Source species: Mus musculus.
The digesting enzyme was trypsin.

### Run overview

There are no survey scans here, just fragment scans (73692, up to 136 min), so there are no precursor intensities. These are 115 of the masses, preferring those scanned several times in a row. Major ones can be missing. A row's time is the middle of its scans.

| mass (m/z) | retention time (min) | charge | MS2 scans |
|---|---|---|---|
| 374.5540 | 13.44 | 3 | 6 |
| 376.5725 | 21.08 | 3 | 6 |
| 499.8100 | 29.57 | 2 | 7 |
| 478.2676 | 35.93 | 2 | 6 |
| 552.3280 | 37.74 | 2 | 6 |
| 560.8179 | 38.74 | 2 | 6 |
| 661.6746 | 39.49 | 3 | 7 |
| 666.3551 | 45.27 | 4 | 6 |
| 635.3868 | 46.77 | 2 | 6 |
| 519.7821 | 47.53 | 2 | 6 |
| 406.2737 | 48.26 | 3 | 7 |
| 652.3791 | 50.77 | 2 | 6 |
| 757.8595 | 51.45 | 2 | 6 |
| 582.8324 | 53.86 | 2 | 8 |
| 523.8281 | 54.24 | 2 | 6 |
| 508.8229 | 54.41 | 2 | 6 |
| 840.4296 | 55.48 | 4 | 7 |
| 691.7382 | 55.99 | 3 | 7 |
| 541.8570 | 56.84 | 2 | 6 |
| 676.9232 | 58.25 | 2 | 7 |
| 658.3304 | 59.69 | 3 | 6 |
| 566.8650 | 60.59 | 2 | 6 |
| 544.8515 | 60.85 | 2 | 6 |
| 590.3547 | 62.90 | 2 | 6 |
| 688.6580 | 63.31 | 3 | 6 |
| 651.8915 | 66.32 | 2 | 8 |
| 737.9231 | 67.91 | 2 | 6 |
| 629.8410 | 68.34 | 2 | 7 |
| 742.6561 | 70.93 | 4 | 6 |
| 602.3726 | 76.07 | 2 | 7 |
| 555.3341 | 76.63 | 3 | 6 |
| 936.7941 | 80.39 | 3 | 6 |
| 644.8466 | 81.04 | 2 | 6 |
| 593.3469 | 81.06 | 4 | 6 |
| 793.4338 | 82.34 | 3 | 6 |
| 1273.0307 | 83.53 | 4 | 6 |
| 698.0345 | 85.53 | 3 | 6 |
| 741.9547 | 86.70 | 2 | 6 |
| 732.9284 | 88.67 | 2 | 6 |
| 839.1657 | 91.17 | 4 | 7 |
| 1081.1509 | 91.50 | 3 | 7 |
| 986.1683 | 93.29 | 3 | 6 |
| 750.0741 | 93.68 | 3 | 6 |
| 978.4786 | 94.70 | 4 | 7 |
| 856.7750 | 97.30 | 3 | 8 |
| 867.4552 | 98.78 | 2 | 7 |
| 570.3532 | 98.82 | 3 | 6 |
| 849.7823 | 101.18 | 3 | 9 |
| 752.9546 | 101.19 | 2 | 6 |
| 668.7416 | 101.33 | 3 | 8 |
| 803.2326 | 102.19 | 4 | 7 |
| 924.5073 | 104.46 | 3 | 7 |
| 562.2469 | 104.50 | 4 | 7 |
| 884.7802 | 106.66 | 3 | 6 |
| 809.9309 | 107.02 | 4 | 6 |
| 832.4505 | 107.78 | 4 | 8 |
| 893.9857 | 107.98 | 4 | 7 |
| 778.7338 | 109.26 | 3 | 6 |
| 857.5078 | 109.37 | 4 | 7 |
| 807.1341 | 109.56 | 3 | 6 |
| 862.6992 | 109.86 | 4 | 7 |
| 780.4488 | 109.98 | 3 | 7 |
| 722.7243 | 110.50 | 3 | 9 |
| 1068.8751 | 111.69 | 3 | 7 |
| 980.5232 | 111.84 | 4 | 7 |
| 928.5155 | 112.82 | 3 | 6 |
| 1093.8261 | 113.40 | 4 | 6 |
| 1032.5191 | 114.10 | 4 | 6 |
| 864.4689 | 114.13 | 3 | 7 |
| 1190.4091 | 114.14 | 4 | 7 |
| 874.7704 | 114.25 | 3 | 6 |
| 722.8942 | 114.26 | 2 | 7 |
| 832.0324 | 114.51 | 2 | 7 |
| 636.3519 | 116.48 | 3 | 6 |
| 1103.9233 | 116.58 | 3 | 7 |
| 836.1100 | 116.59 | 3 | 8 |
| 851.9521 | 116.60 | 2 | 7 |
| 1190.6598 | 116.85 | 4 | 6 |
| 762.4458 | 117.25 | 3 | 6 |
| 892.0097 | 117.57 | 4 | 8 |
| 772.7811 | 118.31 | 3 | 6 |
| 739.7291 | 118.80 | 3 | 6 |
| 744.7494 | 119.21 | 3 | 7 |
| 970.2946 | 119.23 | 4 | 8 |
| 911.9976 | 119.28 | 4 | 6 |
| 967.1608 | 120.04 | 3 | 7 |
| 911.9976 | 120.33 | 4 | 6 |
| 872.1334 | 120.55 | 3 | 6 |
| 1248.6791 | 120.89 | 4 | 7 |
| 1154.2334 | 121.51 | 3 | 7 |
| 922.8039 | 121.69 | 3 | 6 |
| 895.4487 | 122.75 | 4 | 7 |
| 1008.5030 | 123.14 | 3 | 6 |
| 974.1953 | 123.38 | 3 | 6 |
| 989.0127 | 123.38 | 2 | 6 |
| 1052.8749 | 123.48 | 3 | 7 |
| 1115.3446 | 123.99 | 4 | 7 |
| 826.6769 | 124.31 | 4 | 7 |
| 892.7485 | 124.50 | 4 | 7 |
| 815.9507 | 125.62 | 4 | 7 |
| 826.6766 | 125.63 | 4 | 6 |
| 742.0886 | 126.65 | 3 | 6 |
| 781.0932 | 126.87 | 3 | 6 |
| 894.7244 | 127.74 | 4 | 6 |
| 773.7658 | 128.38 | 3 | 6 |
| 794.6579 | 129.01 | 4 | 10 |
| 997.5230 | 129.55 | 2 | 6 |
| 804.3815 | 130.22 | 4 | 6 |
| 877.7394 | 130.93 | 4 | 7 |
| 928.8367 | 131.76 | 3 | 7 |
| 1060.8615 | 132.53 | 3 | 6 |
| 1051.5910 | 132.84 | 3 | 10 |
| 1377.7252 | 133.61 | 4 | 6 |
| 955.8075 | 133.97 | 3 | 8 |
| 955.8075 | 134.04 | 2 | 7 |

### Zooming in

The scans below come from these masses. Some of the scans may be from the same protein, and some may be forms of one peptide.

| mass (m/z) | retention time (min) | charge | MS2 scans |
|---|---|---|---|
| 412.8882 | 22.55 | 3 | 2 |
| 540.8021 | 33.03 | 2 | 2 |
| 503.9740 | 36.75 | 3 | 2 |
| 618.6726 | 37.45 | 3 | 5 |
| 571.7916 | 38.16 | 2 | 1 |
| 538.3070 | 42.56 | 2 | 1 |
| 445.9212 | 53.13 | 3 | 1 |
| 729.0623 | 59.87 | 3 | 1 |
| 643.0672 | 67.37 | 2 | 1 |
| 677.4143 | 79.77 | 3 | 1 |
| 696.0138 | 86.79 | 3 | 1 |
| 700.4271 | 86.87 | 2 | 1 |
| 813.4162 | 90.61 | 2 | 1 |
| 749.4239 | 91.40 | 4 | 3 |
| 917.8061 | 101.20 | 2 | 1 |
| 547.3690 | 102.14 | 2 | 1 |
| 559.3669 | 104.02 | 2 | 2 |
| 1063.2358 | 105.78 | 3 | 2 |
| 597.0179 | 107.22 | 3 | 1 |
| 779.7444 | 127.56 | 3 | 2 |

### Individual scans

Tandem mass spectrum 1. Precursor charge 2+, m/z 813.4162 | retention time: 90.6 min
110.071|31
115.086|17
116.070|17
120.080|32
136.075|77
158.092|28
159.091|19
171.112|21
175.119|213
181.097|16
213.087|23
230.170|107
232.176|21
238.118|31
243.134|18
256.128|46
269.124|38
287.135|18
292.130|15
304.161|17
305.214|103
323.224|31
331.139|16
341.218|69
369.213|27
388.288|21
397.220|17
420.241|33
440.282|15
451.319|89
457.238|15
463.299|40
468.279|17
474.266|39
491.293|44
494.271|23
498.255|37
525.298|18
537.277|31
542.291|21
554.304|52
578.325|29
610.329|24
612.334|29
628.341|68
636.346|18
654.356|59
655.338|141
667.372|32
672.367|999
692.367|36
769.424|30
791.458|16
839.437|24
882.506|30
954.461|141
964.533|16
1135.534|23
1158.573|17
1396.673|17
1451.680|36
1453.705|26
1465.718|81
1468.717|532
Best candidate: [+304.2071]-WSNFDPTGLER
How sure: 0.99
Source protein: ATPase family AAA domain-containing protein 3A (Atad3a, Q925I1)
Marked peaks: y6 672.367; y1 175.119; b5 954.461; y6-NH3 655.338; intact tag 305.214; y6-H2O 654.356; int(PTG) 256.128; b1 491.293; a1 463.299; y4 474.266; int(PTGLE) 498.255; b3 692.367; imm F 120.080; int(PTG-H2O) 238.118; b2 578.325; y1-NH3 158.092; int(PTGL) 369.213; b4 839.437; int(DP) 213.087; y10 1135.534; int(GL) 171.112; imm W 159.091; y2-NH3 287.135; int(LE) 243.134; y2 304.161; y4-NH3 457.238

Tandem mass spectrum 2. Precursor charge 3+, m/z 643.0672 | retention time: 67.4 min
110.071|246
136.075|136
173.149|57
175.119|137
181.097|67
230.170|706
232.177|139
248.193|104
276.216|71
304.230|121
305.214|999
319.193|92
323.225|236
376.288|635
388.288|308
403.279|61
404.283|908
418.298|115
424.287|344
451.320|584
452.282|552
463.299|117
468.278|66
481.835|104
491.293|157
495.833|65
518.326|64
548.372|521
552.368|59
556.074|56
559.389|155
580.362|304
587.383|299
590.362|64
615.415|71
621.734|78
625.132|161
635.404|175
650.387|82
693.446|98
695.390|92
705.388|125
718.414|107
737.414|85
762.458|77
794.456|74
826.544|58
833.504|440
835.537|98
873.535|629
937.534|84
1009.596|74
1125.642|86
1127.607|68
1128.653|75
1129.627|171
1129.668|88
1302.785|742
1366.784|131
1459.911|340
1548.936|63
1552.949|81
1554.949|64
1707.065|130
Best candidate: [+304.2071]-VPGK[+304.2071]PM[+15.9949]IEK[+304.2071]
How sure: 0.98
Source protein: Transport and Golgi organization protein 1 homolog (Mia3, Q8BI84)
Marked peaks: intact tag 305.214; b1 404.283; a1 376.288; y5-CH4SO 873.535; y1 451.320; y8-CH4SO 1459.911; y2 580.362; int(PGK[+304.2071]) 587.383; y3 693.446; y5 937.534; prec-CH4SO^3+ 621.734; y8^2+ 762.458; b4^2+ 495.833

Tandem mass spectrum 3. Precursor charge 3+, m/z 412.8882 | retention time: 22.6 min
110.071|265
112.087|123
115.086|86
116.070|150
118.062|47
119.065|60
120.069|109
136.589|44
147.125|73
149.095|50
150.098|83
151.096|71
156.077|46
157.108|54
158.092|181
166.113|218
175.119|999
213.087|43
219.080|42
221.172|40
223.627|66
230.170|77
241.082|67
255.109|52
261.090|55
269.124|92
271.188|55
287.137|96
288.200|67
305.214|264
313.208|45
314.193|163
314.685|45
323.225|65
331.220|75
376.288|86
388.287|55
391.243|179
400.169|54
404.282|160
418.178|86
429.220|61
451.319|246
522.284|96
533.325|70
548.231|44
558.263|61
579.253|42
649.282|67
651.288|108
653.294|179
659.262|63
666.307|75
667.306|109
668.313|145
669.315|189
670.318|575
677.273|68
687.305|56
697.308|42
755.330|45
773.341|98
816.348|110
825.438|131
Best candidate: [+304.2071]-VEEEDRR
How sure: 0.95
Source protein: Band 4.1-like protein 3 (Epb41l3, Q9WV92)
Marked peaks: y1 175.119; intact tag 305.214; y2^2+ 166.113; y1-NH3 158.092; y2-NH3 314.193; b1 404.282; imm R-NH3 112.087; y6-NH3 816.348; a1 376.288; y2 331.220; b2 533.325; y3^2+ 223.627; y4-NH3 558.263; y3-NH3 429.220; y5-NH3 687.305; y1-H2O 157.108; y2-H2O 313.208

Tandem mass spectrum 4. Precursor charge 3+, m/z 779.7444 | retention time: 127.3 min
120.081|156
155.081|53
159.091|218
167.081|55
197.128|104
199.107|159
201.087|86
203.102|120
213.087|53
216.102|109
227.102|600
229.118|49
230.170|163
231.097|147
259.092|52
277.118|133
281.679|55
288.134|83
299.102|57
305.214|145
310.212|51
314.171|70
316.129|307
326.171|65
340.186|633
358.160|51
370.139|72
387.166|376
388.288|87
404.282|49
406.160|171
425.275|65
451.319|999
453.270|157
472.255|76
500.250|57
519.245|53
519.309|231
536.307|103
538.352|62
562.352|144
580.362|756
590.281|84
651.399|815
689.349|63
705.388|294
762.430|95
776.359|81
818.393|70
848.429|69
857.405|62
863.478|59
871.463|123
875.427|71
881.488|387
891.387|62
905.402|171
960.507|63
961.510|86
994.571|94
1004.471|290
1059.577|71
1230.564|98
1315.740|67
Best candidate: WEALFEEVPELLTEAEK[+304.2071]
How sure: 0.99
Source protein: Bifunctional purine biosynthesis protein ATIC (Atic, Q9CWJ9)
Marked peaks: y1 451.319; y3 651.399; y2 580.362; int(PEL) 340.186; int(PE) 227.102; y5 881.488; b3 387.166; b2 316.129; b8 1004.471; imm W 159.091; b7 905.402; int(FEE) 406.160; int(PE-CO) 199.107; int(PELL) 453.270; imm F 120.081; int(TE) 231.097; intact tag 305.214; y2-H2O 562.352; int(FE) 277.118; int(TE-CO) 203.102; int(VP) 197.128; b10 1230.564; y4-H2O 762.430; y6 994.571; int(EA) 201.087; a2 288.134; b6 776.359; a4 472.255; int(EAL) 314.171; y9-H2O 1315.740; int(EVP) 326.171; y5-H2O 863.478; b4 500.250; y2-H2O^2+ 281.679; int(LFEE) 519.245; int(TE-H2O) 213.087; int(EE) 259.092; int(EEV) 358.160; int(EV) 229.118

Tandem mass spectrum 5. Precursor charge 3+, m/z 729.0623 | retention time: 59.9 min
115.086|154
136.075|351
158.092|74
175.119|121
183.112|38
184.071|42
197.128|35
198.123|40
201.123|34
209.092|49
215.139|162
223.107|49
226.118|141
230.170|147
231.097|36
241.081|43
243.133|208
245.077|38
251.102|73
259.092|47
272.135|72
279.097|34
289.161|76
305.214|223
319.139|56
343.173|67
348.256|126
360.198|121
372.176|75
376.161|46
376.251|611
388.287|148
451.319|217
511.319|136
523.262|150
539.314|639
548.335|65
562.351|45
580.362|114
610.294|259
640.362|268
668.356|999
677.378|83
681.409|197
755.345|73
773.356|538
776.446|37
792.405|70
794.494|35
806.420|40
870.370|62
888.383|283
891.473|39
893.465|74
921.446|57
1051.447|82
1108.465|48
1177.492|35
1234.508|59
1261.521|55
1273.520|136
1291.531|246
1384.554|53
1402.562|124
Best candidate: unassigned

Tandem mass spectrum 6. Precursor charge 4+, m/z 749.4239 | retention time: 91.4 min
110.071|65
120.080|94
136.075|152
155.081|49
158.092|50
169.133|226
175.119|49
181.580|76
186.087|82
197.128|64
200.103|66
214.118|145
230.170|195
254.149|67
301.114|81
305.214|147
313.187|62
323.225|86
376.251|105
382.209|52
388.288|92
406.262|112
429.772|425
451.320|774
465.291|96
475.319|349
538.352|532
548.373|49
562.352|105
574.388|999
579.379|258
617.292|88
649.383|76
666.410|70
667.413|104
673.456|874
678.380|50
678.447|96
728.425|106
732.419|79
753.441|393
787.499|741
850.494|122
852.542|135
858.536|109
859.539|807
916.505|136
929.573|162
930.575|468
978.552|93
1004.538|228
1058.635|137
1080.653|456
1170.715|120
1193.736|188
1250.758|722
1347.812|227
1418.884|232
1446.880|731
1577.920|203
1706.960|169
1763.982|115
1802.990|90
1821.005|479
Best candidate: [+304.2071]-K[+304.2071]DIDLGPVMEGGPVGAGDVQK[+304.2071]
How sure: 0.99
Source protein: Transport and Golgi organization protein 1 homolog (Mia3, Q8BI84)
Marked peaks: y1 451.320; b8 1446.880; b6 1250.758; b12 1821.005; b4 1080.653; y2 579.379; a8 1418.884; b7 1347.812; b9 1577.920; b5 1193.736; b10 1706.960; intact tag 305.214; b2 852.542; y5 850.494; b11 1763.982; y2-NH3 562.352; y3 678.447; y7 978.552; b12-H2O 1802.990; int(GAG) 186.087; int(GAGD) 301.114; int(GPV) 254.149; int(PVGAG) 382.209
Another precursor seems to contribute: [+304.2071]-AVVVNAAQLASYSQSK[+304.2071], charge 3, m/z 748.77; its peaks: b2 475.319; y2 538.352; b3 574.388; y3 666.410; b4 673.456; y4 753.441; b5 787.499; b6 858.536; y5 916.505; b7 929.573; b9 1170.715

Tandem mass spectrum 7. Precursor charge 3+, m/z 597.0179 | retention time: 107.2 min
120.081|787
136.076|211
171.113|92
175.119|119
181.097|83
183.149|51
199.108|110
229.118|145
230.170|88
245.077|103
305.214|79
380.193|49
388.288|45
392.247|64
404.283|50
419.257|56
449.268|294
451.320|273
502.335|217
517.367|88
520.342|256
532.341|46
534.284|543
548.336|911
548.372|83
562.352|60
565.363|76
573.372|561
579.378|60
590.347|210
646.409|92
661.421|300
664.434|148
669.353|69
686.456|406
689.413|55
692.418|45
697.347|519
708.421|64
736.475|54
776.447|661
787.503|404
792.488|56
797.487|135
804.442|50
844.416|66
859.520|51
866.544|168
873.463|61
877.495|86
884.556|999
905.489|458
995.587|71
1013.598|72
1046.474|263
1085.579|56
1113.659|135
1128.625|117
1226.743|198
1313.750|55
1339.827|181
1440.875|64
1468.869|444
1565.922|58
Best candidate: [+304.2071]-SGVLDEPTIATILR
How sure: 0.99
Source protein: Serine/threonine-protein kinase OSR1 (Oxsr1, Q6P9R2)
Marked peaks: y8 884.556; b3 548.336; b5 776.447; y5 573.372; b6 905.489; y6 686.456; y7 787.503; b4 661.421; b2 449.268; a3 520.342; y4 502.335; y8-H2O 866.544; int(LD) 229.118; y1 175.119; y10 1128.625; int(PT) 199.108; int(DE) 245.077; int(PT-CO) 171.113; a6 877.495; int(PT-H2O) 181.097; intact tag 305.214; y9 1013.598; y9-H2O 995.587; b1 392.247; b8-H2O 1085.579
Another precursor seems to contribute: [+304.2071]-EIRPALELLEPIEQK[+304.2071], charge 4, m/z 597.36; its peaks: y1 451.320; y2 579.378; y3 708.421; b7 1113.659; b8 1226.743; b9 1339.827; b10 1468.869; b11 1565.922

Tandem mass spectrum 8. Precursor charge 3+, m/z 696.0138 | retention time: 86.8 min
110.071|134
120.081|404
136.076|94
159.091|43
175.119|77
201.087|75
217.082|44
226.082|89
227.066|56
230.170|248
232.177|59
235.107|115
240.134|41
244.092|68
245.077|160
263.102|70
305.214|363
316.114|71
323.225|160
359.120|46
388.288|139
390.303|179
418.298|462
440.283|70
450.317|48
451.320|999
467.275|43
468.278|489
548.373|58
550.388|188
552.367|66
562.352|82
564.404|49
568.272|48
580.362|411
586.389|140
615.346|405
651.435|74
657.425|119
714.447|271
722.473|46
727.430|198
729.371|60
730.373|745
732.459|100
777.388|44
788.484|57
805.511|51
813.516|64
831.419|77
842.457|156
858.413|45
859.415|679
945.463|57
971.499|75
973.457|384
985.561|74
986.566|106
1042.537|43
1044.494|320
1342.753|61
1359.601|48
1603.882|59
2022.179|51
Best candidate: [+304.2071]-YFDENAAEDFEK[+304.2071]
How sure: 0.99
Source protein: Ubiquitin carboxyl-terminal hydrolase 15 (Usp15, Q8R5H1)
Marked peaks: y1 451.320; b3 730.373; b4 859.415; b1 468.278; y2 580.362; b2 615.346; imm F 120.081; b5 973.457; intact tag 305.214; b6 1044.494; y3 727.430; int(DE) 245.077; y4 842.457; int(FD-CO) 235.107; imm Y 136.076; int(EN-H2O) 226.082; y2-H2O 562.352; a4 831.419; int(AE) 201.087; y5 971.499; int(AED) 316.114; int(FD) 263.102; a1 440.283; int(EN) 244.092; a5 945.463; int(DE-H2O) 227.066; b9 1359.601; int(DEN) 359.120; int(DE-CO) 217.082; y6 1042.537

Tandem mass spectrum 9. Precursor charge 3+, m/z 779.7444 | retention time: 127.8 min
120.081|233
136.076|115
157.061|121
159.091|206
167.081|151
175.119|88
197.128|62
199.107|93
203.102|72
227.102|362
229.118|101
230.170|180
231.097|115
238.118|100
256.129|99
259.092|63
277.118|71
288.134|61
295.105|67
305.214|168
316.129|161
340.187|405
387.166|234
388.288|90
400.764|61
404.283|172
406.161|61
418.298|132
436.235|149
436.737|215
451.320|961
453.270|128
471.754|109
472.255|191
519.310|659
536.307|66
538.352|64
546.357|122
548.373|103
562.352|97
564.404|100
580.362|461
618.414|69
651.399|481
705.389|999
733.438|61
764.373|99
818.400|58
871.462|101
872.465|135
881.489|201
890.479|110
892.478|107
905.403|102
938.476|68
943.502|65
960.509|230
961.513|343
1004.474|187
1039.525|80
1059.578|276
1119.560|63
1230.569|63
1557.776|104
Same precursor as scan 4 and at about the same time. Shared peaks include scan 4's b3, b7, b8, b10, y1, y2, y3 and y5.
Best candidate: WEALFEEVPELLTEAEK[+304.2071]
How sure: 0.99
Source protein: Bifunctional purine biosynthesis protein ATIC (Atic, Q9CWJ9)
Marked peaks: y1 451.320; y3 651.399; y2 580.362; int(PEL) 340.187; b3 387.166; imm F 120.081; imm W 159.091; y5 881.489; b8 1004.474; intact tag 305.214; b2 316.129; int(PELL) 453.270; b13 1557.776; b7 905.403; y2-H2O 562.352; b10 1230.569; a2 288.134; int(FEE) 406.161

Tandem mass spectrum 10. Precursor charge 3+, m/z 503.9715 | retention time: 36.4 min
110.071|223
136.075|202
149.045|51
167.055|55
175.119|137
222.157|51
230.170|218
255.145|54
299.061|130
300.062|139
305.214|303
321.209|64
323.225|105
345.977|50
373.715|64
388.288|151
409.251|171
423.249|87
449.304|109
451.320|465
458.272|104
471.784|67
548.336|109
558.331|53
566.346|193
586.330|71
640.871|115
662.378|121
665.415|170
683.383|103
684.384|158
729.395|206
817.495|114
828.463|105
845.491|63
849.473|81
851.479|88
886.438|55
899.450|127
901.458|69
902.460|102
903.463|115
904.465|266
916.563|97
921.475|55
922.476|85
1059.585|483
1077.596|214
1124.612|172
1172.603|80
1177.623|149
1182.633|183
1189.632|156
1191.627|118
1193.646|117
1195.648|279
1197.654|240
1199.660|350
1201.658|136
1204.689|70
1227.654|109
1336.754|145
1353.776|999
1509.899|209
Best candidate: [+304.2071]-RNNGVVDK[+304.2071]
How sure: 0.99
Source protein: Bifunctional purine biosynthesis protein ATIC (Atic, Q9CWJ9)
Marked peaks: b7 1059.585; y1 451.320; intact tag 305.214; prec 1509.899; b4-NH3 729.395; y2 566.346; y3 665.415; a5 817.495; y2-H2O 548.336; b5-NH3 828.463; b5^2+ 423.249; b4^2+ 373.715; b5 845.491; b2-NH3 558.331

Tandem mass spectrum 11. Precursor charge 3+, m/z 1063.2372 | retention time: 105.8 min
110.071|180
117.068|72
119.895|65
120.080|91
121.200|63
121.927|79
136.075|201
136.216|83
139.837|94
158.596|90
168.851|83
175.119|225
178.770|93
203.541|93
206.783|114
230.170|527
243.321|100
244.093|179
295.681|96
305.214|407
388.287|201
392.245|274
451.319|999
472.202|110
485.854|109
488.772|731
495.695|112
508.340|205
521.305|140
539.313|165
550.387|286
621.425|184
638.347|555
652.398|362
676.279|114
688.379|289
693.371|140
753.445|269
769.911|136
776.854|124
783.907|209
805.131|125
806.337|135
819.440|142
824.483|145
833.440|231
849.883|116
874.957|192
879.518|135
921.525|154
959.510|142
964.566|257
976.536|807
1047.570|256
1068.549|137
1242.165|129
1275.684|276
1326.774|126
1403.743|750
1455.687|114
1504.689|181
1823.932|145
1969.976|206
Best candidate: [+304.2071]-RAEISN[+0.9840]AIDQYVTGTIGEGEDLVK[+304.2071]
How sure: 0.85
Other contenders: another sequence or form - 0.15
Source protein: Bifunctional purine biosynthesis protein ATIC (Atic, Q9CWJ9)
Marked peaks: y1 451.319; b6 976.536; b10 1403.743; b6^2+ 488.772; b9^2+ 638.347; intact tag 305.214; y2 550.387; b9 1275.684; y6 964.566; b7 1047.570; b12^2+ 833.440; b11^2+ 783.907; imm Y 136.075; b13-H2O^2+ 874.957; int(DQ) 244.093; b14 1823.932; b6-NH3 959.510; b10-H2O^2+ 693.371

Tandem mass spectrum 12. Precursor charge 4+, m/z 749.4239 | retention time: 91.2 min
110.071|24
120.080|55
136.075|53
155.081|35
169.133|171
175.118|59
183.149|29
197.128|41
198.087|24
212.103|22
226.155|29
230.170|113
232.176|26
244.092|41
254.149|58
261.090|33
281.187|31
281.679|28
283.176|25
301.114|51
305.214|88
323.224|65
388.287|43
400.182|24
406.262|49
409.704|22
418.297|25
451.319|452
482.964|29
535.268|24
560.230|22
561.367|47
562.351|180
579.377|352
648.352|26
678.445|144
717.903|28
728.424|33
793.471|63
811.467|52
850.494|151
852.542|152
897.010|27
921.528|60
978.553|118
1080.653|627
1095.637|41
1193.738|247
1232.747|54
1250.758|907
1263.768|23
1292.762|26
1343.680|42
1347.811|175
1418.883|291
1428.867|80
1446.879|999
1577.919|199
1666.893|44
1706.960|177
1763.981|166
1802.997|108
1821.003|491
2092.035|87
Same precursor as scan 6 and at about the same time. The peaks in common include that scan's b10, b11, b12, y1, y2, y3, y5 and y7.
Best candidate: [+304.2071]-K[+304.2071]DIDLGPVMEGGPVGAGDVQK[+304.2071]
How sure: 0.99
Source protein: Transport and Golgi organization protein 1 homolog (Mia3, Q8BI84)
Marked peaks: b8 1446.879; b6 1250.758; b4 1080.653; b12 1821.003; y1 451.319; y2 579.377; a8 1418.883; b5 1193.738; b9 1577.919; y2-NH3 562.351; b10 1706.960; b7 1347.811; int(PV-CO) 169.133; b11 1763.981; b2 852.542; y5 850.494; y3 678.445; y7 978.553; b12-H2O 1802.997; intact tag 305.214; b8-H2O 1428.867; y4 793.471; y6 921.528; int(GPV) 254.149; b6-H2O 1232.747; int(GAGD) 301.114; y2-H2O 561.367; int(EGG) 244.092; int(PV) 197.128; int(GP) 155.081; int(ME) 261.090; y2-NH3^2+ 281.679; int(GDVQ) 400.182; int(GGP) 212.103

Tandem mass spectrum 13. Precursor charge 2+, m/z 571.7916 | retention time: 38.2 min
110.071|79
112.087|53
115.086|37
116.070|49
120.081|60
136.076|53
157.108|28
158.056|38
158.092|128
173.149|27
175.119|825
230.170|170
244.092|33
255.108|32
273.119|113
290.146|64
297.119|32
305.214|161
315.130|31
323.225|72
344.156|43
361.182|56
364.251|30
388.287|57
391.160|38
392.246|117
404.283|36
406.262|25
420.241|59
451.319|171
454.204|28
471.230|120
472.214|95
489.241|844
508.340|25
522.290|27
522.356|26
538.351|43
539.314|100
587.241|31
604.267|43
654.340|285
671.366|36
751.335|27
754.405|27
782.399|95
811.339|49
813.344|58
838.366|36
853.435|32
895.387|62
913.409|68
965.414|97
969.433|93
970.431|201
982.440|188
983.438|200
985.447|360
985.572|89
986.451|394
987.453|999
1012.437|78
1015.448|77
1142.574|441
Best candidate: [+304.2071]-SFDQADR
How sure: 0.99
Source protein: E3 ubiquitin-protein ligase HUWE1 (Huwe1, Q7TMY8)
Marked peaks: y4 489.241; y1 175.119; prec 1142.574; b3 654.340; intact tag 305.214; y1-NH3 158.092; y4-H2O 471.230; b1 392.246; y2-NH3 273.119; b2 539.314; b4 782.399; y4-NH3 472.214; y2 290.146; imm F 120.081; y3 361.182; imm R-NH3 112.087; y5 604.267; y3-NH3 344.156; int(FDQ) 391.160; b5 853.435; int(DQA) 315.130; y5-NH3 587.241; a1 364.251; y1-H2O 157.108; a4 754.405; y6 751.335

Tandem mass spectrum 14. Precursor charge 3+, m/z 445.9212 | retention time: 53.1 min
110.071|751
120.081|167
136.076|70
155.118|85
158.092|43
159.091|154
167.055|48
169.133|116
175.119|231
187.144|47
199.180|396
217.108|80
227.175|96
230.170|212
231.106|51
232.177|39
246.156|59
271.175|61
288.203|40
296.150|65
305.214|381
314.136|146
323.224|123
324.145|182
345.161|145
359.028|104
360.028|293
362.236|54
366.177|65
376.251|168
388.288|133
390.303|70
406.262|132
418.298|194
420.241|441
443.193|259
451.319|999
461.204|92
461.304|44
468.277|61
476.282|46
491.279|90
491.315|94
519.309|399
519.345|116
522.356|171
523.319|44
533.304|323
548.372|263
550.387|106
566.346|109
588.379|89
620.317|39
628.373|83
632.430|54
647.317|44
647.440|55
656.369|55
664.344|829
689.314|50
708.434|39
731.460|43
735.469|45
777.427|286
Best candidate: HWHIDPVK[+304.2071]
How sure: 0.95
Source protein: Beta-1,3-glucosyltransferase (B3glct, Q8BHT6)
Marked peaks: y1 451.319; imm H 110.071; intact tag 305.214; b3-H2O 443.193; b2 324.145; imm W 159.091; b5^2+ 345.161; y2 550.387; b3 461.204; a2 296.150; int(HID) 366.177; y3 647.440; b3^2+ 231.106; b5 689.314

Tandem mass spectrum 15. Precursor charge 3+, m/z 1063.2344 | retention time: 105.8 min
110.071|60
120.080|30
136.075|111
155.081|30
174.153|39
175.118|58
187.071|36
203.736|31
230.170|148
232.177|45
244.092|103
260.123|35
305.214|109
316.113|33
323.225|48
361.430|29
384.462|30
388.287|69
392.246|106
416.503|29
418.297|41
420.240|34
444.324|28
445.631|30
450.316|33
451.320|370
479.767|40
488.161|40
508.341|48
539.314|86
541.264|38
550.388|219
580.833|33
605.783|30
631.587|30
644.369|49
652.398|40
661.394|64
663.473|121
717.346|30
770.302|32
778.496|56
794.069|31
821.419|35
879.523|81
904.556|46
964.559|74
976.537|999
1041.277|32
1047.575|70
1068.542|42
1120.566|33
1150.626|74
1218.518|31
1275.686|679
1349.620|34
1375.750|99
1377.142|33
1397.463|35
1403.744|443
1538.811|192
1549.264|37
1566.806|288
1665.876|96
Same precursor as scan 11 and at about the same time. Shared peaks include that scan's b6, b7, b9, b10, y1, y2 and y6.
Best candidate: [+304.2071]-RAEISN[+0.9840]AIDQYVTGTIGEGEDLVK[+304.2071]
How sure: 0.98
Source protein: Bifunctional purine biosynthesis protein ATIC (Atic, Q9CWJ9)
Marked peaks: b6 976.537; b9 1275.686; b10 1403.744; y1 451.320; b11 1566.806; y2 550.388; a11 1538.811; y3 663.473; imm Y 136.075; intact tag 305.214; int(DQ) 244.092; a10 1375.750; b12 1665.876; y8 1150.626; y6 964.559; b7 1047.575; b3 661.394; y4 778.496; b3-NH3 644.369; b6-H2O^2+ 479.767; int(N[+0.9840]A) 187.071; int(TGT) 260.123; b8^2+ 580.833; int(EGE) 316.113

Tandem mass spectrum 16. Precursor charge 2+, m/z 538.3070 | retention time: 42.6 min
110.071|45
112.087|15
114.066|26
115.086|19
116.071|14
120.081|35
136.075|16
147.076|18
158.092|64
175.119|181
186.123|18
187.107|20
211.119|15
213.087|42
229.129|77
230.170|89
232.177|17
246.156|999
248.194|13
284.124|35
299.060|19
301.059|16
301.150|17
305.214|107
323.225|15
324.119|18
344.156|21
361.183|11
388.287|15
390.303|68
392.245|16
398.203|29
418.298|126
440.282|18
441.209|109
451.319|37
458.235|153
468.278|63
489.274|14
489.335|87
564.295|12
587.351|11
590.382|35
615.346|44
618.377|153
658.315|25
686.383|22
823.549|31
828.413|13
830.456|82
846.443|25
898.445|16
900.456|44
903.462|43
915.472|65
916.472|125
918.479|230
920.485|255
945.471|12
Best candidate: [+304.2071]-IAEPDAR
How sure: 0.99
Source protein: Cysteine-rich motor neuron 1 protein (Crim1, Q9JLL0)
Marked peaks: y2 246.156; y1 175.119; y4 458.235; b3 618.377; b1 418.298; y4-NH3 441.209; intact tag 305.214; b2 489.335; b5 830.456; y2-NH3 229.129; a1 390.303; y1-NH3 158.092; int(PD) 213.087; int(PDA) 284.124; a3 590.382; y6 658.315; y3-NH3 344.156; imm R-NH3 112.087; y3 361.183

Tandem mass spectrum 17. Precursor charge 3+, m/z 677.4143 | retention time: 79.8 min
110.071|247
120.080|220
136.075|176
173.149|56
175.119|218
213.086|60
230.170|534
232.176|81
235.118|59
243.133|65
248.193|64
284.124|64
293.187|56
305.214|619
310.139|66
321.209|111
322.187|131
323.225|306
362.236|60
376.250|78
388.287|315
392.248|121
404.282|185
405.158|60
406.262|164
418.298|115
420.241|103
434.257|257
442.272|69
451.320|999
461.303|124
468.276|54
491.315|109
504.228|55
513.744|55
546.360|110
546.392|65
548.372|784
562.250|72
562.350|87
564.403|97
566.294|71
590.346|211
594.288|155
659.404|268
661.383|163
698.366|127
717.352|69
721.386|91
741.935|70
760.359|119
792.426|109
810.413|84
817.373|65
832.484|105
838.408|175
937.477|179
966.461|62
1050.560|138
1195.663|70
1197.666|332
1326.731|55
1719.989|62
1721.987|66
Best candidate: [+304.2071]-EC[+57.0215]PFVIK[+304.2071]PK[+304.2071]
How sure: 0.99
Source protein: E3 ubiquitin-protein ligase HUWE1 (Huwe1, Q7TMY8)
Marked peaks: y1 451.320; y2 548.372; intact tag 305.214; b1 434.257; imm F 120.080; b5 937.477; b4 838.408; a1 406.262; b2 594.288; b6 1050.560; a4 810.413; a2 566.294; b7^2+ 741.935; int(C[+57.0215]PF) 405.158; int(C[+57.0215]PFV) 504.228

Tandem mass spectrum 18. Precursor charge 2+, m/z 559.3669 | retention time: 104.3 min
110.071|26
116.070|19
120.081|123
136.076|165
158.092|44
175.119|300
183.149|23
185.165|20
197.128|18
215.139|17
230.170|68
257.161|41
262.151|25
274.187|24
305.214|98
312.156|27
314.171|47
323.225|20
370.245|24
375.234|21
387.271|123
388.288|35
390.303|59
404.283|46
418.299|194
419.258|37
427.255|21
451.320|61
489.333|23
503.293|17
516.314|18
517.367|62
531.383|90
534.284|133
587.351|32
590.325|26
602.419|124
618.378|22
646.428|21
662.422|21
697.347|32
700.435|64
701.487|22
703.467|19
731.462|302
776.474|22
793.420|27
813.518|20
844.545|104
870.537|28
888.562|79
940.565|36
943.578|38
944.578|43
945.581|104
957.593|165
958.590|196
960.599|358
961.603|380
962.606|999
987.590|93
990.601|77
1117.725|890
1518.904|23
Best candidate: [+304.2071]-LLAELVR
How sure: 0.99
Source protein: E3 ubiquitin-protein ligase HUWE1 (Huwe1, Q7TMY8) (or a close relative)
Marked peaks: prec 1117.725; b4 731.462; y1 175.119; b1 418.299; b3 602.419; y3 387.271; b5 844.545; intact tag 305.214; b2 531.383; y6 700.435; a1 390.303; int(LAE) 314.171; y1-NH3 158.092; y2-NH3 257.161; y5 587.351; y2 274.187; y3-NH3 370.245; int(LAEL) 427.255; a4 703.467; y4 516.314

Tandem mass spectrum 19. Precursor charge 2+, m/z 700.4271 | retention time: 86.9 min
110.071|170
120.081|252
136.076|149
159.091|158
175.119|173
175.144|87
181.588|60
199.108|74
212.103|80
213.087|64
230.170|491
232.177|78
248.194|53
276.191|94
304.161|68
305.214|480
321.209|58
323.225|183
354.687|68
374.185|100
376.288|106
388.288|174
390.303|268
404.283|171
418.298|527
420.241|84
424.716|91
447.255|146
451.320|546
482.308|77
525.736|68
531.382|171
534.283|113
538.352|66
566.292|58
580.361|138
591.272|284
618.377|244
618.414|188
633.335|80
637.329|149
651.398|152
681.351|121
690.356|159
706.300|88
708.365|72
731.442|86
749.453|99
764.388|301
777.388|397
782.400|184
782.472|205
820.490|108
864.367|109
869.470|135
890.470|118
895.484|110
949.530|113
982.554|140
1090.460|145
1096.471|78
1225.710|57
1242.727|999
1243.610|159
Best candidate: [+304.2071]-ILSMAEK[+304.2071]
How sure: 0.98
Source protein: Transport and Golgi organization protein 1 homolog (Mia3, Q8BI84)
Marked peaks: y1 451.320; b1 418.298; intact tag 305.214; a1 390.303; b3 618.414; b2 531.382; y3 651.398; y6 982.554; y2 580.361; y5 869.470; b6 949.530; b5 820.490; b4 749.453; b4-H2O 731.442

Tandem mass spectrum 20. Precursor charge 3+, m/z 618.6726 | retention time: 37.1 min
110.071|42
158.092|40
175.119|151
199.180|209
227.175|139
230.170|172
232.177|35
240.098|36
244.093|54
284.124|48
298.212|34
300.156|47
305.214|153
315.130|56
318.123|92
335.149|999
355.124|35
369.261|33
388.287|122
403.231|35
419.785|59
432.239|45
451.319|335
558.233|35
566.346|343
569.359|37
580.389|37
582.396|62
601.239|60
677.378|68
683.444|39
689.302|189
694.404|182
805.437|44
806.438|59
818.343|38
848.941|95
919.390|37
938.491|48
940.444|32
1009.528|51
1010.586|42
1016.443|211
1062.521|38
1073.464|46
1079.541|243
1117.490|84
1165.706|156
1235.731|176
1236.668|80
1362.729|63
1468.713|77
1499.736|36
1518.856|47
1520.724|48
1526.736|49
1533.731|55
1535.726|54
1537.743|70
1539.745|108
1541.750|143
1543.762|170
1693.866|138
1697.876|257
Best candidate: [+304.2071]-K[+304.2071]TPTEAPADC[+57.0215]R
How sure: 0.99
Source protein: E3 ubiquitin-protein ligase HUWE1 (Huwe1, Q7TMY8)
Marked peaks: y2 335.149; y9 1016.443; y6 689.302; b8-NH3^2+ 694.404; b5 1165.706; intact tag 305.214; y1 175.119; y2-NH3 318.123; y10 1117.490; y5-NH3 601.239; b2^2+ 419.785; int(PAD) 284.124; int(TPT) 300.156; y1-NH3 158.092; y7 818.343; y8 919.390; b1^2+ 369.261

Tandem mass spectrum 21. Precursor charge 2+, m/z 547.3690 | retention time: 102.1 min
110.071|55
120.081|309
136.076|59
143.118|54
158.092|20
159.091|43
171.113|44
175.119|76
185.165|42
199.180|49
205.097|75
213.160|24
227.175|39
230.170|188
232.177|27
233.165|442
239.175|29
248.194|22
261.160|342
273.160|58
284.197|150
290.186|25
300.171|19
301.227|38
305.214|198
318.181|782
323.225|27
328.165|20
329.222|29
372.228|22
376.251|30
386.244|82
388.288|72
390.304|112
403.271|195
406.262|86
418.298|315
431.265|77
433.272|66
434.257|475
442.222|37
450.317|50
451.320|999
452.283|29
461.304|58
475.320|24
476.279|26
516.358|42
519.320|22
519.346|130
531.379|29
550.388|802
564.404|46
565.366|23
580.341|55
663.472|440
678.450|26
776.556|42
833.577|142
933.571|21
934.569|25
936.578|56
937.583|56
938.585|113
Best candidate: LFGLLVK[+304.2071]
How sure: 0.95
Source protein: E3 ubiquitin-protein ligase HUWE1 (Huwe1, Q7TMY8) (or a close relative)
Marked peaks: y1 451.320; y2 550.388; b3 318.181; a2 233.165; y3 663.472; b2 261.160; imm F 120.081; intact tag 305.214; a4 403.271; int(GLL) 284.197; y5 833.577; b4 431.265; int(FG) 205.097; int(GL-CO) 143.118; int(LL-CO) 199.180; int(GL) 171.113; y4 776.556; int(LV-CO) 185.165; int(LL) 227.175; a3 290.186; int(LV) 213.160; b3-H2O 300.171

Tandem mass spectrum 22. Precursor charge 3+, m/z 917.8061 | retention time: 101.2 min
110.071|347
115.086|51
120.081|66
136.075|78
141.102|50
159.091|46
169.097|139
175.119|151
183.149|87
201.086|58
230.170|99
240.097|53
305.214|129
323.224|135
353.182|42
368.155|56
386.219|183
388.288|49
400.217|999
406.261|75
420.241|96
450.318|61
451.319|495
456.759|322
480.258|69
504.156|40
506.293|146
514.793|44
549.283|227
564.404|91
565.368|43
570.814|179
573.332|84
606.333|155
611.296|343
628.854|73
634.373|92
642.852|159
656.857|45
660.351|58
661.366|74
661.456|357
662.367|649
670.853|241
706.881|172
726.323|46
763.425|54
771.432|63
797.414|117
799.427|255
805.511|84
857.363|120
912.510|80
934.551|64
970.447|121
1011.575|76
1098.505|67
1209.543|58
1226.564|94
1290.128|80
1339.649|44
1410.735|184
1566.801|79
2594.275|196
Best candidate: [+304.2071]-REPQVNQQQLQQLMDMGFTR
How sure: 0.99
Source protein: E3 ubiquitin-protein ligase HUWE1 (Huwe1, Q7TMY8)
Marked peaks: y5 611.296; b9^2+ 706.881; b8^2+ 642.852; y1 175.119; intact tag 305.214; y8 970.447; y7 857.363; y10 1226.564; b2-NH3 573.332; y4 480.258; y9 1098.505; imm F 120.081; y10-NH3 1209.543; b10^2+ 763.425; y6 726.323; b6^2+ 514.793; y11 1339.649

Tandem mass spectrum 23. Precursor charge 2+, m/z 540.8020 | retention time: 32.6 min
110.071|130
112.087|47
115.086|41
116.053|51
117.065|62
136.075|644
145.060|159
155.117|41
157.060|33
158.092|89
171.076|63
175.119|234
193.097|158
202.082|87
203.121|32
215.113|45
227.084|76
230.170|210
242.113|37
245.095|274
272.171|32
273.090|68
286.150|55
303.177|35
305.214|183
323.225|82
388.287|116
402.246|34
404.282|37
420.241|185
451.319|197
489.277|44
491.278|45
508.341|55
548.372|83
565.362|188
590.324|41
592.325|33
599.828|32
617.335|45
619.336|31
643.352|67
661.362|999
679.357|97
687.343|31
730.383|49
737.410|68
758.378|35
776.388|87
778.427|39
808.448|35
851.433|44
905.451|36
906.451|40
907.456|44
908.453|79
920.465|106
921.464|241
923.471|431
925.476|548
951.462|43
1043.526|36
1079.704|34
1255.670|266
Best candidate: [+304.2071]-N[+0.9840]ATSVAGR
How sure: 0.99
Source protein: ATPase family AAA domain-containing protein 3A (Atad3a, Q925I1)
Marked peaks: y7 661.362; y1 175.119; b1 420.241; intact tag 305.214; b4 679.357; y1-NH3 158.092; y7-H2O 643.352; y3-NH3 286.150; imm R-NH3 112.087; b2 491.278; y2-NH3 215.113; y5 489.277; y6 590.324; b5 778.427; y3 303.177; y4 402.246; b3 592.325

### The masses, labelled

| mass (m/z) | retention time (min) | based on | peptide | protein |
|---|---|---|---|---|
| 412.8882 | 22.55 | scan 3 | [+304.2071]-VEEEDRR | Epb41l3 |
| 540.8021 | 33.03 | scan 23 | [+304.2071]-N[+0.9840]ATSVAGR | Atad3a |
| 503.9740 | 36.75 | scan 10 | [+304.2071]-RNNGVVDK[+304.2071] | Atic |
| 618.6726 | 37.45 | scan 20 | [+304.2071]-K[+304.2071]TPTEAPADC[+57.0215]R | Huwe1 |
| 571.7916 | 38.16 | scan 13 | [+304.2071]-SFDQADR | Huwe1 |
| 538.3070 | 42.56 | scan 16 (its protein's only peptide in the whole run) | [+304.2071]-IAEPDAR | Crim1 (rests on one peptide) |
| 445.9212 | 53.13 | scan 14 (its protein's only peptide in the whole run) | HWHIDPVK[+304.2071] | B3glct (rests on one peptide) |
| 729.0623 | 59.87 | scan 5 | unknown | - |
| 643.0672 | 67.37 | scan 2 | [+304.2071]-VPGK[+304.2071]PM[+15.9949]IEK[+304.2071] | Mia3 |
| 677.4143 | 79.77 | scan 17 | [+304.2071]-EC[+57.0215]PFVIK[+304.2071]PK[+304.2071] | Huwe1 |
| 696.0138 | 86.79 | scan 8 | [+304.2071]-YFDENAAEDFEK[+304.2071] | Usp15 |
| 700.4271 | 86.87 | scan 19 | [+304.2071]-ILSMAEK[+304.2071] | Mia3 |
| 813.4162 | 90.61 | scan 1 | [+304.2071]-WSNFDPTGLER | Atad3a |
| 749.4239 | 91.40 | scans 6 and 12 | [+304.2071]-K[+304.2071]DIDLGPVMEGGPVGAGDVQK[+304.2071] | Mia3 |
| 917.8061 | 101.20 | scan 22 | [+304.2071]-REPQVNQQQLQQLMDMGFTR | Huwe1 |
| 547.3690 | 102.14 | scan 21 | LFGLLVK[+304.2071] | Huwe1 (or a close relative) |
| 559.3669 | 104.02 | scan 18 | [+304.2071]-LLAELVR | Huwe1 (or a close relative) |
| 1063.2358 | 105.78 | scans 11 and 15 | [+304.2071]-RAEISN[+0.9840]AIDQYVTGTIGEGEDLVK[+304.2071] | Atic |
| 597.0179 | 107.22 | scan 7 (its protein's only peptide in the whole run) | [+304.2071]-SGVLDEPTIATILR | Oxsr1 (rests on one peptide) |
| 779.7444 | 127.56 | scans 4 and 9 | WEALFEEVPELLTEAEK[+304.2071] | Atic |

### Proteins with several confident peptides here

- Scans 1 and 23: 2 peptides of ATPase family AAA domain-containing protein 3A (Atad3a, Q925I1). These scans cover residues 46-56 and 265-272 of its 591 residues.
- Scans 2, 6, 12 and 19: 3 peptides of Transport and Golgi organization protein 1 homolog (Mia3, Q8BI84). These scans cover residues 344-352, 967-973 and 1134-1154 of its 1930 residues.
- Scans 4, 9, 10, 11 and 15: 3 peptides of Bifunctional purine biosynthesis protein ATIC (Atic, Q9CWJ9). These scans cover residues 390-397 and 484-524 of its 592 residues.
- Scans 13, 17, 18, 20, 21 and 22: 6 peptides of E3 ubiquitin-protein ligase HUWE1 (Huwe1, Q7TMY8). These scans cover residues 10-20, 470-478, 1066-1072, 1313-1332, 2074-2080 and 4290-4296 of its 4377 residues. 2 of the peptides could also come from a close relative.